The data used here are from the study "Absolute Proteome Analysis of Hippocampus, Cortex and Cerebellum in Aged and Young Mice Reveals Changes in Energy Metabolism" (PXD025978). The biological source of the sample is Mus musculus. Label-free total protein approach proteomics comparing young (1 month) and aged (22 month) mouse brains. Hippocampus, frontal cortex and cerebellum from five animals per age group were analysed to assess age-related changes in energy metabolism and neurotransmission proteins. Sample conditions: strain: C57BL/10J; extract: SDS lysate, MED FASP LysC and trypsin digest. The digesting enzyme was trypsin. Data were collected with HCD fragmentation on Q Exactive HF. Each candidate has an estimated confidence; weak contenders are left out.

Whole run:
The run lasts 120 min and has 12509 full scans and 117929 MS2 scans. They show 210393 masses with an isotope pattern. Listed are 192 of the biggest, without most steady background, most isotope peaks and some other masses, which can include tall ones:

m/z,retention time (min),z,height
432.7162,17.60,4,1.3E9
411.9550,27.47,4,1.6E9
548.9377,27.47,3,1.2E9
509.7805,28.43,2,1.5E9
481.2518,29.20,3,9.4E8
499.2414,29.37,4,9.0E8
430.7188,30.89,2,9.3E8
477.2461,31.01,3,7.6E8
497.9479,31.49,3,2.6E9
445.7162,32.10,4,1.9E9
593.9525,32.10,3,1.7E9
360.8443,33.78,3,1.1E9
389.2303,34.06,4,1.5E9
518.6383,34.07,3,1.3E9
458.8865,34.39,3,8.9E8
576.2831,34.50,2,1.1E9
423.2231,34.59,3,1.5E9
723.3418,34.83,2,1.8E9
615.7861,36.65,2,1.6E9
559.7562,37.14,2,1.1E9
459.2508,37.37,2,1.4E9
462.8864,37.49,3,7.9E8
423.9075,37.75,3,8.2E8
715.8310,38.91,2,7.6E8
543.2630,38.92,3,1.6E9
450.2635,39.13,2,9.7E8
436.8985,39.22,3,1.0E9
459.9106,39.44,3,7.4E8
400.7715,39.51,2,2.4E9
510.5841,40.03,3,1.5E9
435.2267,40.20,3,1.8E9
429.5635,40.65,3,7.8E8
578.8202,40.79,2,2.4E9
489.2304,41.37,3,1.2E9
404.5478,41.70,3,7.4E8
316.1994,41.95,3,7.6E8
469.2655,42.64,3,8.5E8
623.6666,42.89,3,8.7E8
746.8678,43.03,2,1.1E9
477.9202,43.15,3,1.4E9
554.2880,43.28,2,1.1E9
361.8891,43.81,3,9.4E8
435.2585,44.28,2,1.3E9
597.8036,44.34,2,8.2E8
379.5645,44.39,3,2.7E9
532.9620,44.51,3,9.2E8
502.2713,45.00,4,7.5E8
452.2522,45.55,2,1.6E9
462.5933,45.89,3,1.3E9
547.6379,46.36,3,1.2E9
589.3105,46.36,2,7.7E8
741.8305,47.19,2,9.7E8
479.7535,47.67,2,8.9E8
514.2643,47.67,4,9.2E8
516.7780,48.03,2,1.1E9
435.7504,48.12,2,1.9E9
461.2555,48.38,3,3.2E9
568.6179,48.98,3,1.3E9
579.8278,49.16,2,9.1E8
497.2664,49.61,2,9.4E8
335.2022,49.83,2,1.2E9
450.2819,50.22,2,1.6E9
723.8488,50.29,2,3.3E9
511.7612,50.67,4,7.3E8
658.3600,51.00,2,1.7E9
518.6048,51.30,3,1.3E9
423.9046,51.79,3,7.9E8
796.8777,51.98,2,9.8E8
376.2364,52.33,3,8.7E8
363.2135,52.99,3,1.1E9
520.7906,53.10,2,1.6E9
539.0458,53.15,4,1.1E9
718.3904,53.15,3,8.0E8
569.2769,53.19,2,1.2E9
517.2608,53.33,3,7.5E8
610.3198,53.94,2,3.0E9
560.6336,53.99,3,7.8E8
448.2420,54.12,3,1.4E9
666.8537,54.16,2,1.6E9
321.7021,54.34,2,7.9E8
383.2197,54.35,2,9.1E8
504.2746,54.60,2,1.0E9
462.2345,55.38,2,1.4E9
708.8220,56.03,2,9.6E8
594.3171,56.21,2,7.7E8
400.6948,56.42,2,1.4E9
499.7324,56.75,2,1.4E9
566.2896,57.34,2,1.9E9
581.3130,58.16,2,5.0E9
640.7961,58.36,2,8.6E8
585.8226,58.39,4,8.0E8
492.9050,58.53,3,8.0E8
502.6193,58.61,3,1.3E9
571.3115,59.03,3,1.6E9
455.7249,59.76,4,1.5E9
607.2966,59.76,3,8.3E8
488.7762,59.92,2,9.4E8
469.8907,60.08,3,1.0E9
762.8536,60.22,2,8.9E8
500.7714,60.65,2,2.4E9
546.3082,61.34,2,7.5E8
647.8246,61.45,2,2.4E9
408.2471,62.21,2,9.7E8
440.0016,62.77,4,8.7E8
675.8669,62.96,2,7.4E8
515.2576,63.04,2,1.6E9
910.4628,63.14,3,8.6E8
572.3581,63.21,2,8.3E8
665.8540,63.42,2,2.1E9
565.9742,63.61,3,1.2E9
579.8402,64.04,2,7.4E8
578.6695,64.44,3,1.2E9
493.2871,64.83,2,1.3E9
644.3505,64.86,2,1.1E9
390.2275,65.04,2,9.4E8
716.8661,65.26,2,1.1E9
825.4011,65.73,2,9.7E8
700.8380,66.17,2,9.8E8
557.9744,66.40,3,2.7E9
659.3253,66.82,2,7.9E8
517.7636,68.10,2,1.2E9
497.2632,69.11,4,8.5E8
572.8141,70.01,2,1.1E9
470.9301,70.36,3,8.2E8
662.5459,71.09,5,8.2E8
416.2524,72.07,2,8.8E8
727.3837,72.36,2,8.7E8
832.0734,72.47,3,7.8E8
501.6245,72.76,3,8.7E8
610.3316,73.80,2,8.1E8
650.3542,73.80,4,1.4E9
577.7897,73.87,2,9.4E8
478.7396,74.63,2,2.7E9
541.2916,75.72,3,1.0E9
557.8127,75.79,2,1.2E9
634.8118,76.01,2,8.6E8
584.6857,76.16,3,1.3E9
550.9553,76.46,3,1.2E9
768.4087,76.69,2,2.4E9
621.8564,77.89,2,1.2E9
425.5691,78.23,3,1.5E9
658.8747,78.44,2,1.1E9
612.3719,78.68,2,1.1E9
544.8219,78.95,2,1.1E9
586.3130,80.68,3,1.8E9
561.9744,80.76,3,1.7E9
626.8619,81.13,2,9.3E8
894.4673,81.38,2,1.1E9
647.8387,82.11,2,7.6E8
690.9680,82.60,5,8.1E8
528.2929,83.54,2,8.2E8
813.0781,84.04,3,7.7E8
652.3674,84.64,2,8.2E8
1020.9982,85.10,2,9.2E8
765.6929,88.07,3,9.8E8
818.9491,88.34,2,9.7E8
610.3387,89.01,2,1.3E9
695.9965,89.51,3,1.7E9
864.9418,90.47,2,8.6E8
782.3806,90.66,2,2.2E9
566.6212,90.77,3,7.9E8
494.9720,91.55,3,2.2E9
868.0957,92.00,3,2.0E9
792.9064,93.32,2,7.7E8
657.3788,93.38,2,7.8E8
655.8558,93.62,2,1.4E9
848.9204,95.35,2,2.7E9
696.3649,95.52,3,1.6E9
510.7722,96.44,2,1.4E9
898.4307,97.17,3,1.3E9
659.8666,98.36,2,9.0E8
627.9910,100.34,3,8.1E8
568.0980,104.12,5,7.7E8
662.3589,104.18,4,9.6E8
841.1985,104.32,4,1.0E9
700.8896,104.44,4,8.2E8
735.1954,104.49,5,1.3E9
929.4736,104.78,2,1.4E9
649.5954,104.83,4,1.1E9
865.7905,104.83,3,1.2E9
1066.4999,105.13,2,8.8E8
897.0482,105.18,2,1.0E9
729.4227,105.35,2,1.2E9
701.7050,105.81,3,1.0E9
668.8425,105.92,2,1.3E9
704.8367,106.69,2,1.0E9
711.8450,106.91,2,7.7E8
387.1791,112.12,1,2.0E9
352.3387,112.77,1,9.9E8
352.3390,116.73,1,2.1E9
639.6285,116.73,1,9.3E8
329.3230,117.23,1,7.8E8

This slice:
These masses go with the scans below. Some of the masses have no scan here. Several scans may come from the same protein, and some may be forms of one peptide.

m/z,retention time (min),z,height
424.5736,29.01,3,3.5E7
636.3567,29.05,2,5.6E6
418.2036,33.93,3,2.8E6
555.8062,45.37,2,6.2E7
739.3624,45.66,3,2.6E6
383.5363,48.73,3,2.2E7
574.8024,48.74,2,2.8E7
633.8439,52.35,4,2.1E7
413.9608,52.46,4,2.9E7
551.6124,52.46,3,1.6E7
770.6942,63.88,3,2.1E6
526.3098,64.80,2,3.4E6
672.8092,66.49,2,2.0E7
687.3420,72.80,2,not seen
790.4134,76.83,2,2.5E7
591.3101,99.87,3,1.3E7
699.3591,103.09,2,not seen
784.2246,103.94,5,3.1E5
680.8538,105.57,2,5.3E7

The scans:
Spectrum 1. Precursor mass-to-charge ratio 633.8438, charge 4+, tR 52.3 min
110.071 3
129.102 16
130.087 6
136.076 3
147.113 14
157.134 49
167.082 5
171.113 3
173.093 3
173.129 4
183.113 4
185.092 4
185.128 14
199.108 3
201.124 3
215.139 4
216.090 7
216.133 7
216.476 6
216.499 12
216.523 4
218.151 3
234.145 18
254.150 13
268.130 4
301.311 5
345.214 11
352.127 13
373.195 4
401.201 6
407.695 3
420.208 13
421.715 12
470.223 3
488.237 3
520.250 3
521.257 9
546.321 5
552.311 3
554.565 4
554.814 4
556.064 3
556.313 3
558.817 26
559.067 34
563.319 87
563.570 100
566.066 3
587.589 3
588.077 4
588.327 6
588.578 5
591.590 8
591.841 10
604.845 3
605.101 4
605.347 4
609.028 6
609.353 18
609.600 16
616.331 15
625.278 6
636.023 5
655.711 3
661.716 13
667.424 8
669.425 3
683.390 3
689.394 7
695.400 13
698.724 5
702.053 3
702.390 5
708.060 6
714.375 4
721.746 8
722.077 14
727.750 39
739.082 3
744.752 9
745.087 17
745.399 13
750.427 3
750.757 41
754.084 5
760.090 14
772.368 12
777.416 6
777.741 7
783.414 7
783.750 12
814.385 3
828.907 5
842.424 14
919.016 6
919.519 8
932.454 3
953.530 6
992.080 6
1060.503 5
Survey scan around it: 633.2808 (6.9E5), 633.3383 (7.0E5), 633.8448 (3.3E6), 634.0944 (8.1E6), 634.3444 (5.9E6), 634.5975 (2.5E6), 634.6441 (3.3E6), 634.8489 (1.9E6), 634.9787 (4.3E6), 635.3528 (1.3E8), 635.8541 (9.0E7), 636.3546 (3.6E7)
Top candidate: AIS[Phospho]PTSATSSGRTPLTRVPVKPTK
Estimated probability: 0.80
Lower-ranked matches: anything else 0.20
Protein: Unconventional myosin-Va (Myo5a, Q99104), if the peptide is right
Assigned peaks:
157.134: a2+
727.750: y21+++
609.353: p-H3PO4++++
609.600: p-H3PO4++++ iso1
129.102: y1-H2O+
185.128: b2+
147.113: y1+
352.127: b3+
254.150: b3-H3PO4+
661.716: y19+++
695.400: y20+++
783.750: y22+++ iso1
345.214: y3+
783.414: y22+++
130.087: y1-NH3+
992.080: y19++
609.028: y17+++
669.425: y6+

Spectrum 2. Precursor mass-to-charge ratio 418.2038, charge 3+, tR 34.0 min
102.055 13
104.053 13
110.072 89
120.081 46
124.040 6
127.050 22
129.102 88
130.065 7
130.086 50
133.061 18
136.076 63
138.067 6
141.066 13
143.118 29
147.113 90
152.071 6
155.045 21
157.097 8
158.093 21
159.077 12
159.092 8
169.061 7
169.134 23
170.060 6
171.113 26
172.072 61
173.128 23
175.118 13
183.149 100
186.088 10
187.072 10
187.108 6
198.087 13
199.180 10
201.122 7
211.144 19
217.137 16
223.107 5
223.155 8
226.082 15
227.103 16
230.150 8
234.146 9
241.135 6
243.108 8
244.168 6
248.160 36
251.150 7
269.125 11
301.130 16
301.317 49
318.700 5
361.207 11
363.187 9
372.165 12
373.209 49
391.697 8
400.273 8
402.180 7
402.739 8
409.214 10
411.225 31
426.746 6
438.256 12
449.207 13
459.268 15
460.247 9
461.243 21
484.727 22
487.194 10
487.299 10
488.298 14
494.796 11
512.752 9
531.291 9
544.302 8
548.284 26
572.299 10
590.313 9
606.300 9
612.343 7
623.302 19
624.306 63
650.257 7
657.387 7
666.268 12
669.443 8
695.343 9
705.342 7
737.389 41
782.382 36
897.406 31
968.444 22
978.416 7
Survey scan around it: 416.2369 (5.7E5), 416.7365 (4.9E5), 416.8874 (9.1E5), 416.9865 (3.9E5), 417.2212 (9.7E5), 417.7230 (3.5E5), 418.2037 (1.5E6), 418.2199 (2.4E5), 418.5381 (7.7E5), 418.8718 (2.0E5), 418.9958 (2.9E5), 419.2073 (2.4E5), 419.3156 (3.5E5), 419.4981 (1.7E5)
Top candidate: LGNADSFHYTK
Estimated probability: 0.99
Lower-ranked matches: none found
Protein: Unconventional myosin-Va (Myo5a, Q99104)
Assigned peaks:
147.113: y1+
110.072: Imm-H
129.102: y1-H2O+
136.076: Imm-Y
130.086: y1-NH3+
120.081: Imm-F
782.382: y6+
248.160: y2+
897.406: y7+
411.225: y3+
143.118: a2+
171.113: b2+
548.284: y4+
484.727: y8++
968.444: y8+
449.207: y7++
372.165: internal SFH
487.194: internal DSFH
695.343: y5+
243.108: internal GNA
230.150: y2-H2O+
391.697: y6++
402.180: internal HYT

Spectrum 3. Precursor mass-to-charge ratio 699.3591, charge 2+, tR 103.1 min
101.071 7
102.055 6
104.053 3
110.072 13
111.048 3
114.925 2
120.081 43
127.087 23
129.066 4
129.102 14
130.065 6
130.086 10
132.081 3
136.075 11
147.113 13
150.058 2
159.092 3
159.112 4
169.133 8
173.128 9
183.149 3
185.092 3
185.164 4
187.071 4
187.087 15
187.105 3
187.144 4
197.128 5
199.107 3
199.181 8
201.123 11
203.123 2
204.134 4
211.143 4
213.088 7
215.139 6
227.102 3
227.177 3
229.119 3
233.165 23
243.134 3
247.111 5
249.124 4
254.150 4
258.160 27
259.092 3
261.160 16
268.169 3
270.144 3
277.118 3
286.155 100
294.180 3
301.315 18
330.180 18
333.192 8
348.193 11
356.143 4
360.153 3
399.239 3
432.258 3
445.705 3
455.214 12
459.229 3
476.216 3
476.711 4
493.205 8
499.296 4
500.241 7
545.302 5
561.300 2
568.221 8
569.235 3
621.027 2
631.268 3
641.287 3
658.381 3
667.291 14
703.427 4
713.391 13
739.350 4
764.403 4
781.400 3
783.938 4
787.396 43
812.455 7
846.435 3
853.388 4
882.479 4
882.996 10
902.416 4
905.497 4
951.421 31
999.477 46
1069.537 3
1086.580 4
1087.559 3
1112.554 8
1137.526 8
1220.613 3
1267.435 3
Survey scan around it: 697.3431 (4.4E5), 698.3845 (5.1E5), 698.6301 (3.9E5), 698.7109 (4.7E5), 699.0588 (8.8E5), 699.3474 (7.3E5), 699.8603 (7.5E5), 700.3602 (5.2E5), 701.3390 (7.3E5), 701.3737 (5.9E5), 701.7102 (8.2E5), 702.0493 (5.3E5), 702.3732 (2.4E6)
Top candidate: VWIPDPEEVWK
Estimated probability: 0.99
Lower-ranked matches: none found
Protein: Unconventional myosin-Va (Myo5a, Q99104)
Assigned peaks:
286.155: b2+
999.477: y8+
787.396: y6+
258.160: a2+
667.291: internal PDPEEV
129.102: y1-H2O+
147.113: y1+
455.214: internal PEEV
130.086: y1-NH3+
568.221: internal PDPEE
333.192: y2+
1112.554: y9+
500.241: y8++
102.055: Imm-E
356.143: internal PEE
902.416: y7+
641.287: internal PEEVW
432.258: y3+
159.092: Imm-W
399.239: b3+
561.300: y4+

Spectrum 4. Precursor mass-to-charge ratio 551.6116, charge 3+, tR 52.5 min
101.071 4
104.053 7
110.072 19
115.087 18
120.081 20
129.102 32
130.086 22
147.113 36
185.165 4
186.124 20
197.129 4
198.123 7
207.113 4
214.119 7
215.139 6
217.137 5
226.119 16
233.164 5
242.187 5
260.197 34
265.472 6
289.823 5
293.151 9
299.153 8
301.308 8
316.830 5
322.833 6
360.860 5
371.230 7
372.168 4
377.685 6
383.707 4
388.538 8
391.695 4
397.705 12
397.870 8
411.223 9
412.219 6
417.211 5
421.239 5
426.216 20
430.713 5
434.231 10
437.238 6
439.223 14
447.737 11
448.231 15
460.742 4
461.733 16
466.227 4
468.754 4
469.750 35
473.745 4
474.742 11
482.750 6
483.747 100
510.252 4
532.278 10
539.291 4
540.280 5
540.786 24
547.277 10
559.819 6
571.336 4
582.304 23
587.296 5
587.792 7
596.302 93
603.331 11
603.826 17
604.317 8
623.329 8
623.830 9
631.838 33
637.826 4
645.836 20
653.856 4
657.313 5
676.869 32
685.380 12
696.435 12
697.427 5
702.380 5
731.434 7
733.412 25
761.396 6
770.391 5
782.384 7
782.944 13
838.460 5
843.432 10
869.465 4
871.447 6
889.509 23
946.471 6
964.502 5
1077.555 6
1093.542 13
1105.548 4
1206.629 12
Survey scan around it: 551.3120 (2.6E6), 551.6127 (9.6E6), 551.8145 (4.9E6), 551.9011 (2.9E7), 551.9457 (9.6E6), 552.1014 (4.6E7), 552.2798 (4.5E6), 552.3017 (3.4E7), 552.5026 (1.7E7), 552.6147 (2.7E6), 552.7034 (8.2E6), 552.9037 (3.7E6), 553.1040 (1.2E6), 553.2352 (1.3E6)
Against scan 2, the neutral mass is about 400.22 Da heavier. Recurring here: scan 2's y1+, y3+, y6+ and y6++. Moved by the same mass: scan 2's b2+ to 571.336 (b5+ here).
Top candidate: MLRLGNADSFHYTK
Estimated probability: 0.90
Lower-ranked matches: none found
Protein: Unconventional myosin-Va (Myo5a, Q99104)
Assigned peaks:
147.113: y1+
129.102: y1-H2O+
130.086: y1-NH3+
120.081: Imm-F
110.072: Imm-H
685.380: b6+
411.223: y3+
104.053: Imm-M
782.384: y6+
761.396: y13++
1077.555: a10+
871.447: b8+
217.137: a2+
1105.548: b10+
571.336: b5+
391.695: y6++

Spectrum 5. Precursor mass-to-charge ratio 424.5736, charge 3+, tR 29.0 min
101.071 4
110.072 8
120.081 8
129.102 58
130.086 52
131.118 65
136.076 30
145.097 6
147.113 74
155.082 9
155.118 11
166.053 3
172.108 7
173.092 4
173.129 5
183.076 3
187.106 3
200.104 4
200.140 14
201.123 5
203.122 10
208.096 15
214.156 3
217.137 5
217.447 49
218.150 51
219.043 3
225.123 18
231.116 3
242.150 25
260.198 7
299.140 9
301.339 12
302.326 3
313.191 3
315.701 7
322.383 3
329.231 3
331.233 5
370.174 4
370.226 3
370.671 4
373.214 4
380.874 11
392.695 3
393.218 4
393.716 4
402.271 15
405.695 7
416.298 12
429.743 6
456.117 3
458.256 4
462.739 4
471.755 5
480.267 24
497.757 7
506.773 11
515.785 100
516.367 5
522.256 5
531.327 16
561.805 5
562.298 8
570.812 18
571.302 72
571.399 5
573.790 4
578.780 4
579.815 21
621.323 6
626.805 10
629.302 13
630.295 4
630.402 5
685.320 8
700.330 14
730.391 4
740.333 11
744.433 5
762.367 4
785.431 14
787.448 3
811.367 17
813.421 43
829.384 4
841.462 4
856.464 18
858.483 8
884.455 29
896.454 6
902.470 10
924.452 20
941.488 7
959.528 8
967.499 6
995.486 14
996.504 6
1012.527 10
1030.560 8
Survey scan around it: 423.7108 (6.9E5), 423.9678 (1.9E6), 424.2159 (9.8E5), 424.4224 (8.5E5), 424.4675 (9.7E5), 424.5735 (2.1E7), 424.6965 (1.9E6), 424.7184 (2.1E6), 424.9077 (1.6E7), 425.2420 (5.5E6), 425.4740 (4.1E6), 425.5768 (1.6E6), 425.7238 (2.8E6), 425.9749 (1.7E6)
Top candidate: LQATNARDALAK
Estimated probability: 0.99
Lower-ranked matches: none found
Protein: Unconventional myosin-Va (Myo5a, Q99104)
Assigned peaks:
515.785: y10++
147.113: y1+
571.302: y11-NH3++
129.102: y1-H2O+
130.086: y1-NH3+
218.150: y2+
242.150: b2+
480.267: y9++
579.815: y11++
924.452: b9-NH3+
570.812: y11-H2O++
225.123: b2-NH3+
402.271: y4+
200.140: y2-H2O+
155.082: internal AT-H2O
858.483: y8+
959.528: y9+
1030.560: y10+
941.488: b9+
172.108: internal QA-CO
429.743: y8++
145.097: internal AT-CO
331.233: y3+
744.433: y7+
201.123: y2-NH3+
471.755: y9-NH3++
200.104: internal QA
173.092: internal AT
101.071: Imm-Q
313.191: b3+
214.156: a2+

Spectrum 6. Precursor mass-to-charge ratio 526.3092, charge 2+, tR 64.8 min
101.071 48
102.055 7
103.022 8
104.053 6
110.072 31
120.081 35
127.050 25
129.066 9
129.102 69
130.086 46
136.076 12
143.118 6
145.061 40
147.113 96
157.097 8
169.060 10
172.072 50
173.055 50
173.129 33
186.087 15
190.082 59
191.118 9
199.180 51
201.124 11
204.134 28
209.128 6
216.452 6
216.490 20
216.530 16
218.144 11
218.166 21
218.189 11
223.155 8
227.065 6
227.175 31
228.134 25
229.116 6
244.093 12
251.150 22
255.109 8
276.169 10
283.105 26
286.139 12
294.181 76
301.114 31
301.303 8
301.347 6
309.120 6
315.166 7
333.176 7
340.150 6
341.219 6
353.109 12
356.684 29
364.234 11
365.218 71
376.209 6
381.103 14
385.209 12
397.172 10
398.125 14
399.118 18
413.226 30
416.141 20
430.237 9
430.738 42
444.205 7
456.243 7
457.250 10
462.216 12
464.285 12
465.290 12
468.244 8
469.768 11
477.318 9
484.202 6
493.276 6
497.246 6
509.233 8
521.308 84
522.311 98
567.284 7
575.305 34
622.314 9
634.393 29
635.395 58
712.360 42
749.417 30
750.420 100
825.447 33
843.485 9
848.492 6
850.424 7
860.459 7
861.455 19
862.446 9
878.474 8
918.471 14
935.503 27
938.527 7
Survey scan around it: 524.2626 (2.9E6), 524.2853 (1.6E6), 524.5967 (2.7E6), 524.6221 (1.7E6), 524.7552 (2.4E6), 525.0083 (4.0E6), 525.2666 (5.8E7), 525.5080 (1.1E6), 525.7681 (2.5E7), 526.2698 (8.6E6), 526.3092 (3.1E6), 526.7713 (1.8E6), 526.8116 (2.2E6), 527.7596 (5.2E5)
Top candidate: LLLHLEEGK
Estimated probability: 0.99
Lower-ranked matches: none found
Protein: Unconventional myosin-Va (Myo5a, Q99104)
Assigned peaks:
147.113: y1+
129.102: y1-H2O+
199.180: a2+
130.086: y1-NH3+
712.360: y6+
575.305: y5+
825.447: y7+
110.072: Imm-H
227.175: b2+
413.226: y7++
356.684: y6++
204.134: y2+
462.216: y4+
364.234: internal LLH
469.768: y8++
477.318: b4+
509.233: internal HLEE
333.176: y3+
102.055: Imm-E
938.527: y8+
315.166: y3-H2O+
444.205: y4-H2O+
848.492: b7+
493.276: internal LHLE

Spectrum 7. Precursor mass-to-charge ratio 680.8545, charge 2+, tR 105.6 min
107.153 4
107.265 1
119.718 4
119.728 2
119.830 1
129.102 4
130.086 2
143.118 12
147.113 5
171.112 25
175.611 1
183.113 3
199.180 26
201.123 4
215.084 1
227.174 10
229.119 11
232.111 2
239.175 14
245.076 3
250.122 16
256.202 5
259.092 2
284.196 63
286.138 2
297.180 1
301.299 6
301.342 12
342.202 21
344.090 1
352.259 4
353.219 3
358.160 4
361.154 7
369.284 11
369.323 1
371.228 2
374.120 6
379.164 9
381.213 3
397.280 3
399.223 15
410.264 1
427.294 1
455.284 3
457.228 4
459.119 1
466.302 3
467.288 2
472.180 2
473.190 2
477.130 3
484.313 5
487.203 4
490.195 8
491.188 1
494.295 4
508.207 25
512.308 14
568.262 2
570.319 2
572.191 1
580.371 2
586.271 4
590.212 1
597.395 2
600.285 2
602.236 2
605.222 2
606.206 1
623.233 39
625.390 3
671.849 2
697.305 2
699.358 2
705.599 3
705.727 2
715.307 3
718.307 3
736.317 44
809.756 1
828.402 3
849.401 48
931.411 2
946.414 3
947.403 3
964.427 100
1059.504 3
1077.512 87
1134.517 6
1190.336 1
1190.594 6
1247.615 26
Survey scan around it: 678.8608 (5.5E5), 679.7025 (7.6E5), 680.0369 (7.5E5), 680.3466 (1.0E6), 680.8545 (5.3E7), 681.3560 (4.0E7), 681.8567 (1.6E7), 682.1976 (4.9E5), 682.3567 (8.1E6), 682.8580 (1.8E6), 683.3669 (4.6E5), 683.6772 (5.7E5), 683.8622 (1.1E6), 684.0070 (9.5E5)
Top candidate: LGILDLLDEECK
Estimated probability: 0.99
Lower-ranked matches: none found
Protein: Unconventional myosin-Va (Myo5a, Q99104) (or a close relative)
Assigned peaks:
964.427: y8+
1077.512: y9+
284.196: b3+
849.401: y7+
736.317: y6+
623.233: y5+
1247.615: y11+
199.180: internal IL-CO
508.207: y4+
171.112: b2+
342.202: internal ILD
250.122: y2+
399.223: internal GILD
512.308: b5+
143.118: a2+
369.284: a4+
229.119: internal LD
227.174: internal IL
379.164: y3+
490.195: y4-H2O+
361.154: y3-H2O+
1190.594: y10+
374.120: internal DEE
256.202: a3+
484.313: a5+
147.113: y1+
494.295: b5-H2O+
129.102: y1-H2O+
487.203: internal LDEE
358.160: internal LDE
201.123: internal LD-CO
457.228: internal DLLD
245.076: internal DE
477.130: internal DEEC
455.284: internal ILDL
625.390: b6+
397.280: b4+
946.414: y8-H2O+
947.403: y8-NH3+
718.307: y6-H2O+
1059.504: y9-H2O+
130.086: y1-NH3+
605.222: y5-H2O+
671.849: p-H2O++
597.395: a6+
259.092: internal EE
232.111: y2-H2O+
606.206: y5-NH3+

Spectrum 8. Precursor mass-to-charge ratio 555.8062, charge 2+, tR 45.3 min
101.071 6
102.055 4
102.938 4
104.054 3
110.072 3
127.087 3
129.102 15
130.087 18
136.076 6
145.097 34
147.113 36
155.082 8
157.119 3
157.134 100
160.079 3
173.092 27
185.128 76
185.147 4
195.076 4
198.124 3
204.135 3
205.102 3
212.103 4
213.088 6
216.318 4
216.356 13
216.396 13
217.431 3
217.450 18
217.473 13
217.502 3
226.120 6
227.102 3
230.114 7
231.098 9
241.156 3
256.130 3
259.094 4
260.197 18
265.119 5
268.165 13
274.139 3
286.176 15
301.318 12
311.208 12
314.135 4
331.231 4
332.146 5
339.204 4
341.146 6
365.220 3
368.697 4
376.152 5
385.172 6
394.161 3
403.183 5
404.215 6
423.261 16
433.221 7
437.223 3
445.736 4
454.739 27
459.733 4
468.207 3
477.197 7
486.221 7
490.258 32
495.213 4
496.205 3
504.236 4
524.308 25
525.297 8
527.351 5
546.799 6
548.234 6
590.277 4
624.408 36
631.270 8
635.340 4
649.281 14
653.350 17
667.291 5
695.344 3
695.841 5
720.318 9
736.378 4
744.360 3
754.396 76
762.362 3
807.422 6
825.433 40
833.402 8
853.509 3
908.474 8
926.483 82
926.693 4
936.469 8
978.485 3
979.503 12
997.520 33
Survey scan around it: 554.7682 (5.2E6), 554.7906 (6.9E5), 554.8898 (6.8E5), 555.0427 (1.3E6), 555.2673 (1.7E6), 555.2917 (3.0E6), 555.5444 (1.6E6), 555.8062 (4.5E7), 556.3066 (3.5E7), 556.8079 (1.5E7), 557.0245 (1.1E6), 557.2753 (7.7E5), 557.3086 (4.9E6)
Top candidate: LATATETYIK
Estimated probability: 0.99
Lower-ranked matches: none found
Protein: Unconventional myosin-Va (Myo5a, Q99104)
Assigned peaks:
157.134: a2+
926.483: y8+
754.396: y6+
185.128: b2+
825.433: y7+
147.113: y1+
145.097: internal AT-CO
997.520: y9+
490.258: y9-H2O++
173.092: internal AT
454.739: y8-H2O++
524.308: y4+
260.197: y2+
130.087: y1-NH3+
653.350: y5+
423.261: y3+
129.102: y1-H2O+
286.176: b3+
268.165: b3-H2O+
979.503: y9-H2O+
231.098: internal TE
908.474: y8-H2O+
833.402: b8-H2O+
155.082: internal AT-H2O
136.076: Imm-Y
213.088: internal TE-H2O
807.422: y7-H2O+
404.215: y7-H2O++
546.799: p-H2O++
332.146: internal TET
376.152: internal ETY-H2O
403.183: internal TATE
265.119: internal TY
339.204: b4-H2O+
102.055: Imm-E
368.697: y6-H2O++
314.135: internal TET-H2O
635.340: y5-H2O+
394.161: internal ETY
256.130: internal TAT-H2O
274.139: internal TAT

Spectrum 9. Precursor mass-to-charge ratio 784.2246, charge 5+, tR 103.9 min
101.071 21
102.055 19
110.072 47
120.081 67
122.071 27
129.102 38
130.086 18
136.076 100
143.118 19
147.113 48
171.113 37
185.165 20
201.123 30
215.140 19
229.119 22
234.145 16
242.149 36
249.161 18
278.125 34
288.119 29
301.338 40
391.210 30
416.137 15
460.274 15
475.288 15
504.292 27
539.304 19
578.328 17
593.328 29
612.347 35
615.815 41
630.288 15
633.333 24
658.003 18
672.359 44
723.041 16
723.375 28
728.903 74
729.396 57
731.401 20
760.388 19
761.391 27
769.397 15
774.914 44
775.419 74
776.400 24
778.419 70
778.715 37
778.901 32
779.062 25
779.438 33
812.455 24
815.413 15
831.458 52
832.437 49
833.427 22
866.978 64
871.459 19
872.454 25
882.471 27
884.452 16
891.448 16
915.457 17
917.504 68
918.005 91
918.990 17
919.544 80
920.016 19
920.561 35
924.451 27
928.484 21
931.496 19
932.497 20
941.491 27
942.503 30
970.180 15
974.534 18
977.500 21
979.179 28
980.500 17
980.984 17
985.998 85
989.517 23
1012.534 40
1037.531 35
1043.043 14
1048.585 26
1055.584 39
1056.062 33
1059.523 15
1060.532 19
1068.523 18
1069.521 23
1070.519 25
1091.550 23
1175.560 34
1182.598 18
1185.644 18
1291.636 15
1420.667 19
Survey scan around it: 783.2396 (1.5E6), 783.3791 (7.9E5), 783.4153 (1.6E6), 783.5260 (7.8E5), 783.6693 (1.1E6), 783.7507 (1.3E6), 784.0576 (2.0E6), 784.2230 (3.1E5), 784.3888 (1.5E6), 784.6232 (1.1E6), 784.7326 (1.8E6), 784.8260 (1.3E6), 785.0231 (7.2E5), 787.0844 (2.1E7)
Top candidate: TGELPHLRNPDILVGENDLTALSYLHEPAVLHNLR
Estimated probability: 0.90
Lower-ranked matches: none found
Protein: Unconventional myosin-Va (Myo5a, Q99104)
Assigned peaks:
136.076: Imm-Y
918.005: y16++ iso1
985.998: b18++
919.544: y8+
728.903: b13++
775.419: y13++ iso1
917.504: y16++
866.978: y15++
831.458: y14++
110.072: Imm-H
672.359: b12++
774.914: y13++
615.815: b11++
593.328: y10++
288.119: b3+
1048.585: y9+
928.484: b17++
977.500: b18-NH3++
731.401: y12++
102.055: Imm-E
871.459: b16++
539.304: y4+
1185.644: y10+
578.328: y15+++
460.274: y8++

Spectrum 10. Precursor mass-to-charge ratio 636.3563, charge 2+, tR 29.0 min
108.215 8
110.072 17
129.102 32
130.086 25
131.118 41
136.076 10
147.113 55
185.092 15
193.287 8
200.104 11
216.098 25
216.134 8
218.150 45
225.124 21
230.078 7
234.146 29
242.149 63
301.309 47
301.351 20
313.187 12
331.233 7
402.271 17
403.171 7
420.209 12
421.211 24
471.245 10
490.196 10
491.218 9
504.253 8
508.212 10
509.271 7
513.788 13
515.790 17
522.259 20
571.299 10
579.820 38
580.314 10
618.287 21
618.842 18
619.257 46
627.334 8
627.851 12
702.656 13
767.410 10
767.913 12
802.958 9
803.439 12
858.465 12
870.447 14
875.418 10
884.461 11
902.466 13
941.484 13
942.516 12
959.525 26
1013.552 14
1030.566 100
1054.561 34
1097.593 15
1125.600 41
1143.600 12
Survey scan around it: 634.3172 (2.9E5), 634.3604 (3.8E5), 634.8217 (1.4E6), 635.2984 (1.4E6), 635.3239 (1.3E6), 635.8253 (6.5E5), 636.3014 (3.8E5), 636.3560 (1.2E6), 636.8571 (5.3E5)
Same neutral mass as scan 5, in a different charge state and at about the same time. Recurring here: that scan's y2+, y3+, y4+, y8+, y9+, y10+, y10++ and y11++.
Top candidate: LQATNARDALAK
Estimated probability: 0.99
Lower-ranked matches: none found
Protein: Unconventional myosin-Va (Myo5a, Q99104)
Assigned peaks:
1030.566: y10+
242.149: b2+
147.113: y1+
218.150: y2+
1125.600: b11+
579.820: y11++
1054.561: b10+
129.102: y1-H2O+
959.525: y9+
216.098: internal TN
130.086: y1-NH3+
225.124: b2-NH3+
515.790: y10++
402.271: y4+
870.447: b8+
1013.552: y10-NH3+
941.484: b9+
858.465: y8+
627.851: p-NH3++
942.516: y9-NH3+
313.187: b3+
200.104: internal QA
471.245: b9++
571.299: y11-NH3++
331.233: y3+

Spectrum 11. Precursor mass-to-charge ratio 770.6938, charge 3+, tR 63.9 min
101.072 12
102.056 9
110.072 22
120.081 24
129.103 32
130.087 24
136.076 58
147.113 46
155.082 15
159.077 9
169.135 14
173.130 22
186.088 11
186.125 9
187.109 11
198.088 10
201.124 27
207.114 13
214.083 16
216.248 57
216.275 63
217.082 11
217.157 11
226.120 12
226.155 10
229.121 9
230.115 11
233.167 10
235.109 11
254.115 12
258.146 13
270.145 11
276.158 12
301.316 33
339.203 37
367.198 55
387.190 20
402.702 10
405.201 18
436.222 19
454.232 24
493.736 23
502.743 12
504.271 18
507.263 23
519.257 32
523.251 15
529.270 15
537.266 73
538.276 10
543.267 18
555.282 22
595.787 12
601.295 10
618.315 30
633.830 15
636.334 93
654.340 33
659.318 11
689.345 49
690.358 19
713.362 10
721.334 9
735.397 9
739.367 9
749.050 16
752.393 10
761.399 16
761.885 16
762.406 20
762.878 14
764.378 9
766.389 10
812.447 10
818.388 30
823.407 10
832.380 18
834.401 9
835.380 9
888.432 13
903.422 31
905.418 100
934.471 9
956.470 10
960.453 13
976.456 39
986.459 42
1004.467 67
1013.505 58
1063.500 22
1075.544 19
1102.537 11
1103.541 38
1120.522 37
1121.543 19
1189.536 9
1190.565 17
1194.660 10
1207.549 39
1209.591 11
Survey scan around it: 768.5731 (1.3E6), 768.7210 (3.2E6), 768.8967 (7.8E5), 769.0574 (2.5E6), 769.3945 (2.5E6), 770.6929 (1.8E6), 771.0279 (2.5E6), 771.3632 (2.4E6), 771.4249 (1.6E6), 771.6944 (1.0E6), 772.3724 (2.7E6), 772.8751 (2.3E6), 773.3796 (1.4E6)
Top candidate: YAMRYFATVSGSASEANVEEK
Estimated probability: 0.99
Lower-ranked matches: none found
Protein: Unconventional myosin-Va (Myo5a, Q99104)
Assigned peaks:
905.418: y8+
1004.467: b8+
136.076: Imm-Y
689.345: y6+
147.113: y1+
986.459: b8-H2O+
1207.549: y12+
976.456: y9+
1103.541: b9+
1120.522: y11+
129.103: y1-H2O+
903.422: b7+
818.388: y7+
618.315: y5+
201.124: internal TV
120.081: Imm-F
130.087: y1-NH3+
493.736: b8-H2O++
1063.500: y10+
173.130: internal TV-CO
387.190: y3-H2O+
1075.544: a9+
543.267: b9-H2O++
504.271: y4+
405.201: y3+
832.380: b6+
1190.565: b10+
523.251: y10-H2O++
258.146: y2-H2O+
207.114: a2+
276.158: y2+
502.743: b8++
595.787: b10++
235.109: b2+
187.109: internal VS
186.088: internal AN
217.082: internal SE
538.276: internal RYFA
159.077: internal SA
102.056: Imm-E
1189.536: y12-H2O+
229.121: internal VE

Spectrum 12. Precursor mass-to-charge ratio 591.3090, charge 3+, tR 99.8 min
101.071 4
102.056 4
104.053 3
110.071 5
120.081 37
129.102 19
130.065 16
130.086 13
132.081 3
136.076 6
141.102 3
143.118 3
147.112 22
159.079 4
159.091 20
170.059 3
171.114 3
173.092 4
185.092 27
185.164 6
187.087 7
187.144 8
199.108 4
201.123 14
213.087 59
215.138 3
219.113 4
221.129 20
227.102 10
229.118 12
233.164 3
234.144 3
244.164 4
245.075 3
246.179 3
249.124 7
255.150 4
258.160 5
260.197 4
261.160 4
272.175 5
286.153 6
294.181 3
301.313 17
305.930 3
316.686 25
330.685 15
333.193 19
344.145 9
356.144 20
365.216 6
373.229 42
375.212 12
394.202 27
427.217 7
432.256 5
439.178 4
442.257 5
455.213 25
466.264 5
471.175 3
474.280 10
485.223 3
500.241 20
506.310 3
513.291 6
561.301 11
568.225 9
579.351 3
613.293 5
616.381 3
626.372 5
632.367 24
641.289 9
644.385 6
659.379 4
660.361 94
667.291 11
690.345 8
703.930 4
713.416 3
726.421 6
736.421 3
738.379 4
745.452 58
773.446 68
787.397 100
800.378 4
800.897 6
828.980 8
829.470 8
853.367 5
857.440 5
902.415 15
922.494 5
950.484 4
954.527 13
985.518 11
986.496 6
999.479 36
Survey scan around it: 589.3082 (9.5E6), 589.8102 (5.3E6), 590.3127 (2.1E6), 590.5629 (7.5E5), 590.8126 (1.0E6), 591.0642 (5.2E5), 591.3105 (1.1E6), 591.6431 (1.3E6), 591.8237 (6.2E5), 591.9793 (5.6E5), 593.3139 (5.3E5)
Relative to scan 3, this peptide measures about 374.20 Da heavier. Recurring here: scan 3's y1+, y2+, y3+, y4+, y6+, y7+, y8+ and y8++. Moved by the same mass: that scan's b2+ to 660.361 (b5+ here), b3+ to 773.446 (b6+ here).
Top candidate: FARVWIPDPEEVWK
Estimated probability: 0.99
Lower-ranked matches: none found
Protein: Unconventional myosin-Va (Myo5a, Q99104)
Assigned peaks:
787.397: y6+
660.361: b5+
773.446: b6+
213.087: internal PD
745.452: a6+
120.081: Imm-F
999.479: y8+
394.202: y6++
185.092: internal PD-CO
455.213: internal PEEV
632.367: a5+
147.112: y1+
356.144: internal PEE
159.091: Imm-W
500.241: y8++
129.102: y1-H2O+
333.193: y2+
330.685: b5++
902.415: y7+
201.123: internal EV-CO
130.086: y1-NH3+
375.212: b3+
229.118: internal EV
561.301: y4+
667.291: internal PDPEEV
985.518: b8+
227.102: internal PE
474.280: b4+
568.225: internal PDPEE
641.289: internal PEEVW
690.345: y5+
513.291: internal ARVW
286.153: internal VW
432.256: y3+
442.257: internal RVW
258.160: internal VW-CO
199.108: internal PE-CO
219.113: b2+
102.056: Imm-E
439.178: internal PDPE

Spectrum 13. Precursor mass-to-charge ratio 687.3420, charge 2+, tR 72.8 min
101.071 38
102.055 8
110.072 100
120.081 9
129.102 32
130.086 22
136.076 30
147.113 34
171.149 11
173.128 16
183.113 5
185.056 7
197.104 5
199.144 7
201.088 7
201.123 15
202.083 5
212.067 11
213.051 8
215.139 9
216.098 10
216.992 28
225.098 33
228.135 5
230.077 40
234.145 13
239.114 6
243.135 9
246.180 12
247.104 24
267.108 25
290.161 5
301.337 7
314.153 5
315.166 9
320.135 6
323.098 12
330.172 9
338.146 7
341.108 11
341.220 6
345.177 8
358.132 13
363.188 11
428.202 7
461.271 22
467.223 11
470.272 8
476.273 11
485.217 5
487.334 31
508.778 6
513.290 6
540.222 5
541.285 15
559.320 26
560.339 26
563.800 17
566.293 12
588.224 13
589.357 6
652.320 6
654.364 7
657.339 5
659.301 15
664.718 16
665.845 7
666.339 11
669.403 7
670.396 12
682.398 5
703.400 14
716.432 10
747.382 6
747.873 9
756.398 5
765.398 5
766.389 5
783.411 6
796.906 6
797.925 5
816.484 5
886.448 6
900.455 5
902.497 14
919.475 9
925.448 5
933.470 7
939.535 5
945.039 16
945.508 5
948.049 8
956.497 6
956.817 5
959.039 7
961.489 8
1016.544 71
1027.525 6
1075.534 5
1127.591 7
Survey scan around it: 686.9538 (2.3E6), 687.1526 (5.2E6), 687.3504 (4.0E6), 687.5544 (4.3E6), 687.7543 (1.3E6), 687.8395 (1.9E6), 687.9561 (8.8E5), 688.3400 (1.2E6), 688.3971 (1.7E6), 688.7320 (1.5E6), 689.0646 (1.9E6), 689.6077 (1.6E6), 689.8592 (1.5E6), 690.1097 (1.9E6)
Top candidate: DNQPCINLIESK
Estimated probability: 0.99
Lower-ranked matches: none found
Protein: Unconventional myosin-Va (Myo5a, Q99104)
Assigned peaks:
1016.544: y9+
230.077: b2+
101.071: Imm-Q
147.113: y1+
129.102: y1-H2O+
130.086: y1-NH3+
563.800: y10-H2O++
541.285: internal PCINL
703.400: y6+
234.145: y2+
358.132: b3+
363.188: y3+
476.273: y4+
212.067: b2-H2O+
341.108: b3-NH3+
102.055: Imm-E
345.177: y3-H2O+
213.051: b2-NH3+
654.364: internal PCINLI
589.357: y5+
341.220: internal INL
508.778: y9++
314.153: internal PCI
202.083: a2+
816.484: y7+

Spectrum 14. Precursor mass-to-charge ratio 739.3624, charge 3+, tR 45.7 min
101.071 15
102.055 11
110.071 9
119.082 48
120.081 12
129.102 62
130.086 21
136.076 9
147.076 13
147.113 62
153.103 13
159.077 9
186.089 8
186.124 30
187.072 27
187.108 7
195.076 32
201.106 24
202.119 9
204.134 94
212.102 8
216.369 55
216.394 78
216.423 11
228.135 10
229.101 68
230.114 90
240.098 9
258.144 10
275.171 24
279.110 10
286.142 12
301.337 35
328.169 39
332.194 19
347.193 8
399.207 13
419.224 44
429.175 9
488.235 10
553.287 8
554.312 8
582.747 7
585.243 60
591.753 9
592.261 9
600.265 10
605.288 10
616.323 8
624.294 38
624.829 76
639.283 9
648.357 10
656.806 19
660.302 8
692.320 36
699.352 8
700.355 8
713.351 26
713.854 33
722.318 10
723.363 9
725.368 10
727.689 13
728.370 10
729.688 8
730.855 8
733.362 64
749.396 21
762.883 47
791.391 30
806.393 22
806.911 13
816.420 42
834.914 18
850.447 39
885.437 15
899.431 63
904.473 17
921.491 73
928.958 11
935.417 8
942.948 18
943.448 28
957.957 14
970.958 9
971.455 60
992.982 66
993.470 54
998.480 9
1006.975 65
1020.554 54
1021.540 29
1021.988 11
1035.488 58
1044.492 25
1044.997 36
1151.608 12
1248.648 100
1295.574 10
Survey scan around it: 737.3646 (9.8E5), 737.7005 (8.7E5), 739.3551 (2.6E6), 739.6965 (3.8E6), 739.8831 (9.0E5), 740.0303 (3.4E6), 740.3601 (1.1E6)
Top candidate: QMARDERN[Ammonia-loss]QSIIVSGESGAGK
Estimated probability: 0.40
Lower-ranked matches: Q[Ammonia-loss]MARDERNQSIIVSGESGAGK 0.20; QMARDERNQ[Ammonia-loss]SIIVSGESGAGK 0.10; anything else 0.30
Localization is not certain.
Protein: Unconventional myosin-Va (Myo5a, Q99104), if the peptide is right
Assigned peaks, taking the likeliest candidate:
204.134: y2+
1006.975: b19++
733.362: p-H2O+++
899.431: b16++
147.113: y1+
129.102: y1-H2O+
971.455: b18++
585.243: b5-NH3+
1035.488: b20++
762.883: b13++
419.224: y5+
692.320: y8+
713.854: b12++ iso1
791.391: y9+
186.124: y2-H2O+
943.448: b17++ iso1
713.351: b12++
275.171: y3+
806.393: b14++
130.086: y1-NH3+
656.806: b11++
332.194: y4+
834.914: b15++
942.948: b17++
904.473: y10+
101.071: a1+
102.055: Imm-E
600.265: b10++
258.144: y3-NH3+
1295.574: b11-NH3+
605.288: y7+
591.753: b10-NH3++
186.089: internal GAG
187.108: y2-NH3+

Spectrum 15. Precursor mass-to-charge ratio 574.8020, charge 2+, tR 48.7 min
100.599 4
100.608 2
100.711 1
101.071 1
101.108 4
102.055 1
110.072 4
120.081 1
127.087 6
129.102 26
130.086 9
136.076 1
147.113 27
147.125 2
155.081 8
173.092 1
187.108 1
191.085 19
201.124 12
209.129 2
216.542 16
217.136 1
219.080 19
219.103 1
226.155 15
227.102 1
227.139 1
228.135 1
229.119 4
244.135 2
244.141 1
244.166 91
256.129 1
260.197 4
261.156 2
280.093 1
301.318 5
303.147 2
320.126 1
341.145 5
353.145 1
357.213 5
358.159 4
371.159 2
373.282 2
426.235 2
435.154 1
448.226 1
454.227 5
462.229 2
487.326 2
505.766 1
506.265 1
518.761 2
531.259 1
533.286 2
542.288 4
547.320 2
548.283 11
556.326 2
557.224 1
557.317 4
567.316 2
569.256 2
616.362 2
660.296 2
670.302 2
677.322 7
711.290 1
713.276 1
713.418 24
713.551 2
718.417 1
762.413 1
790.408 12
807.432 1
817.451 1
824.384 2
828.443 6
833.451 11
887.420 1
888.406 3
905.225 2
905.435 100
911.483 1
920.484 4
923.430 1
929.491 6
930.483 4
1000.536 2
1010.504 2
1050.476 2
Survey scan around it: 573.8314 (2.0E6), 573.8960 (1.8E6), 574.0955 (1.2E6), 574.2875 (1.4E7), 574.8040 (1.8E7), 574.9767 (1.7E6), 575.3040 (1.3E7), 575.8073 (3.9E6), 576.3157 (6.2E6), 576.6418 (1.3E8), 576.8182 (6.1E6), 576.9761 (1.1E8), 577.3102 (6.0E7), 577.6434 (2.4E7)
Top candidate: DLEYRLDPK
Estimated probability: 0.98
Lower-ranked matches: none found
Protein: Unconventional myosin-Va (Myo5a, Q99104)
Assigned peaks:
905.435: b7+
244.166: y2+
147.113: y1+
129.102: y1-H2O+
226.155: y2-H2O+
201.124: a2+
790.408: b6+
548.283: internal YRLD
130.086: y1-NH3+
677.322: b5+
358.159: b3+
920.484: y7+
101.108: Imm-K
229.119: b2+
888.406: b7-NH3+
660.296: b5-NH3+
762.413: a6+
887.420: b7-H2O+
227.139: y2-NH3+
136.076: Imm-Y
102.055: Imm-E
Likely also present: M[Oxidation]ATDPENIIK/2 at m/z 574.29, with b2+ 219.080, y2+ 260.197, b3+ 320.126, y3+ 373.282, b4+ 435.154, y4+ 487.326, y5+ 616.362, y6+ 713.418, y7+ 828.443, y8+ 929.491, y9+ 1000.536

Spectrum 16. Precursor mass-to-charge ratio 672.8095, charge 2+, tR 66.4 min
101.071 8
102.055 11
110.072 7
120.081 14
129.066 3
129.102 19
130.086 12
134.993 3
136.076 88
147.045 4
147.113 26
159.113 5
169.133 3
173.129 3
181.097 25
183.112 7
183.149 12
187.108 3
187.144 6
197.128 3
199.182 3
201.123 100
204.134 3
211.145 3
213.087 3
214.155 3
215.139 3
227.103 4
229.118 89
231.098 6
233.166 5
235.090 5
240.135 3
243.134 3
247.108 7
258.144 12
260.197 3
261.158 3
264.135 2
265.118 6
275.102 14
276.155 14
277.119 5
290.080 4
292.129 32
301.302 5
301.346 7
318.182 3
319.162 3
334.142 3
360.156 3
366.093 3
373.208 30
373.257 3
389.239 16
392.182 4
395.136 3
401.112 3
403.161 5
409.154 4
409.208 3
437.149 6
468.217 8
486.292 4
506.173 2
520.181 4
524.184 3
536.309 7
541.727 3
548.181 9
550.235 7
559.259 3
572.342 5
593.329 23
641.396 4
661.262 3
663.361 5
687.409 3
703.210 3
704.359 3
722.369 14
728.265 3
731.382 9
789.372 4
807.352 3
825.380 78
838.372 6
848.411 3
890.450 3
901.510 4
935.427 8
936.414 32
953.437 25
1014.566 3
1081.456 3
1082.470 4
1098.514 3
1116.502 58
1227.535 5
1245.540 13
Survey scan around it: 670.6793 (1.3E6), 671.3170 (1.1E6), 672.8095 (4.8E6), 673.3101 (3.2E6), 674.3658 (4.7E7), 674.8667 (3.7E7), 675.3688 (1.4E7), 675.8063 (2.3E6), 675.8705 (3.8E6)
Top candidate: VEYQCEGFLEK
Estimated probability: 0.99
Lower-ranked matches: none found
Protein: Unconventional myosin-Va (Myo5a, Q99104)
Assigned peaks:
201.123: a2+
229.118: b2+
136.076: Imm-Y
825.380: y7+
1116.502: y9+
292.129: internal YQ
936.414: y8-NH3+
147.113: y1+
953.437: y8+
593.329: y5+
129.102: y1-H2O+
389.239: y3+
276.155: y2+
722.369: y6+
120.081: Imm-F
1245.540: y10+
130.086: y1-NH3+
258.144: y2-H2O+
102.055: Imm-E
101.071: Imm-Q
468.217: y8-H2O++
935.427: y8-H2O+
536.309: y4+
437.149: internal CEGF
233.166: internal FL-CO
1227.535: y10-H2O+
392.182: b3+
290.080: internal CEG
215.139: internal LE-CO
704.359: y6-H2O+
243.134: internal LE
261.158: internal FL
318.182: internal GFL
524.184: internal EYQC
395.136: internal YQC
334.142: internal EGF
264.135: internal YQ-CO

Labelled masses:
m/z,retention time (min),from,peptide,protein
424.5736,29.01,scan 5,LQATNARDALAK,Myo5a
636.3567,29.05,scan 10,LQATNARDALAK,Myo5a
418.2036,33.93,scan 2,LGNADSFHYTK,Myo5a
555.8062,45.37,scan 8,LATATETYIK,Myo5a
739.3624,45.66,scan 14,QMARDERN[Ammonia-loss]QSIIVSGESGAGK (only a guess),"Myo5a, if the peptide is right"
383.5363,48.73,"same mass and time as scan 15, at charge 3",DLEYRLDPK,Myo5a
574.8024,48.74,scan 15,DLEYRLDPK,Myo5a
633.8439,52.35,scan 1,AIS[Phospho]PTSATSSGRTPLTRVPVKPTK (uncertain),"Myo5a, if the peptide is right"
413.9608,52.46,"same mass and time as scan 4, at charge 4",MLRLGNADSFHYTK,Myo5a
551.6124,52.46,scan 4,MLRLGNADSFHYTK,Myo5a
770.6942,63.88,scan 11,YAMRYFATVSGSASEANVEEK,Myo5a
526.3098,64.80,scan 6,LLLHLEEGK,Myo5a
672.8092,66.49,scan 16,VEYQCEGFLEK,Myo5a
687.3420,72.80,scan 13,DNQPCINLIESK,Myo5a
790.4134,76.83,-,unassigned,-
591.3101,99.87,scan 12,FARVWIPDPEEVWK,Myo5a
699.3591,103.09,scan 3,VWIPDPEEVWK,Myo5a
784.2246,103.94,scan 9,TGELPHLRNPDILVGENDLTALSYLHEPAVLHNLR,Myo5a
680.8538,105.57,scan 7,LGILDLLDEECK,Myo5a (or a close relative)

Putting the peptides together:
- Scans 2, 3, 4, 5, 6, 7, 8, 9, 10, 11, 12, 13, 15 and 16: 13 peptides of Unconventional myosin-Va (Myo5a, Q99104). These scans cover residues 10-23, 38-90, 175-195, 276-289, 380-389, 394-405, 491-514 and 557-567 of its 1853 residues. 1 of the peptides could also come from a close relative. Scans 1 and 14 may belong here too.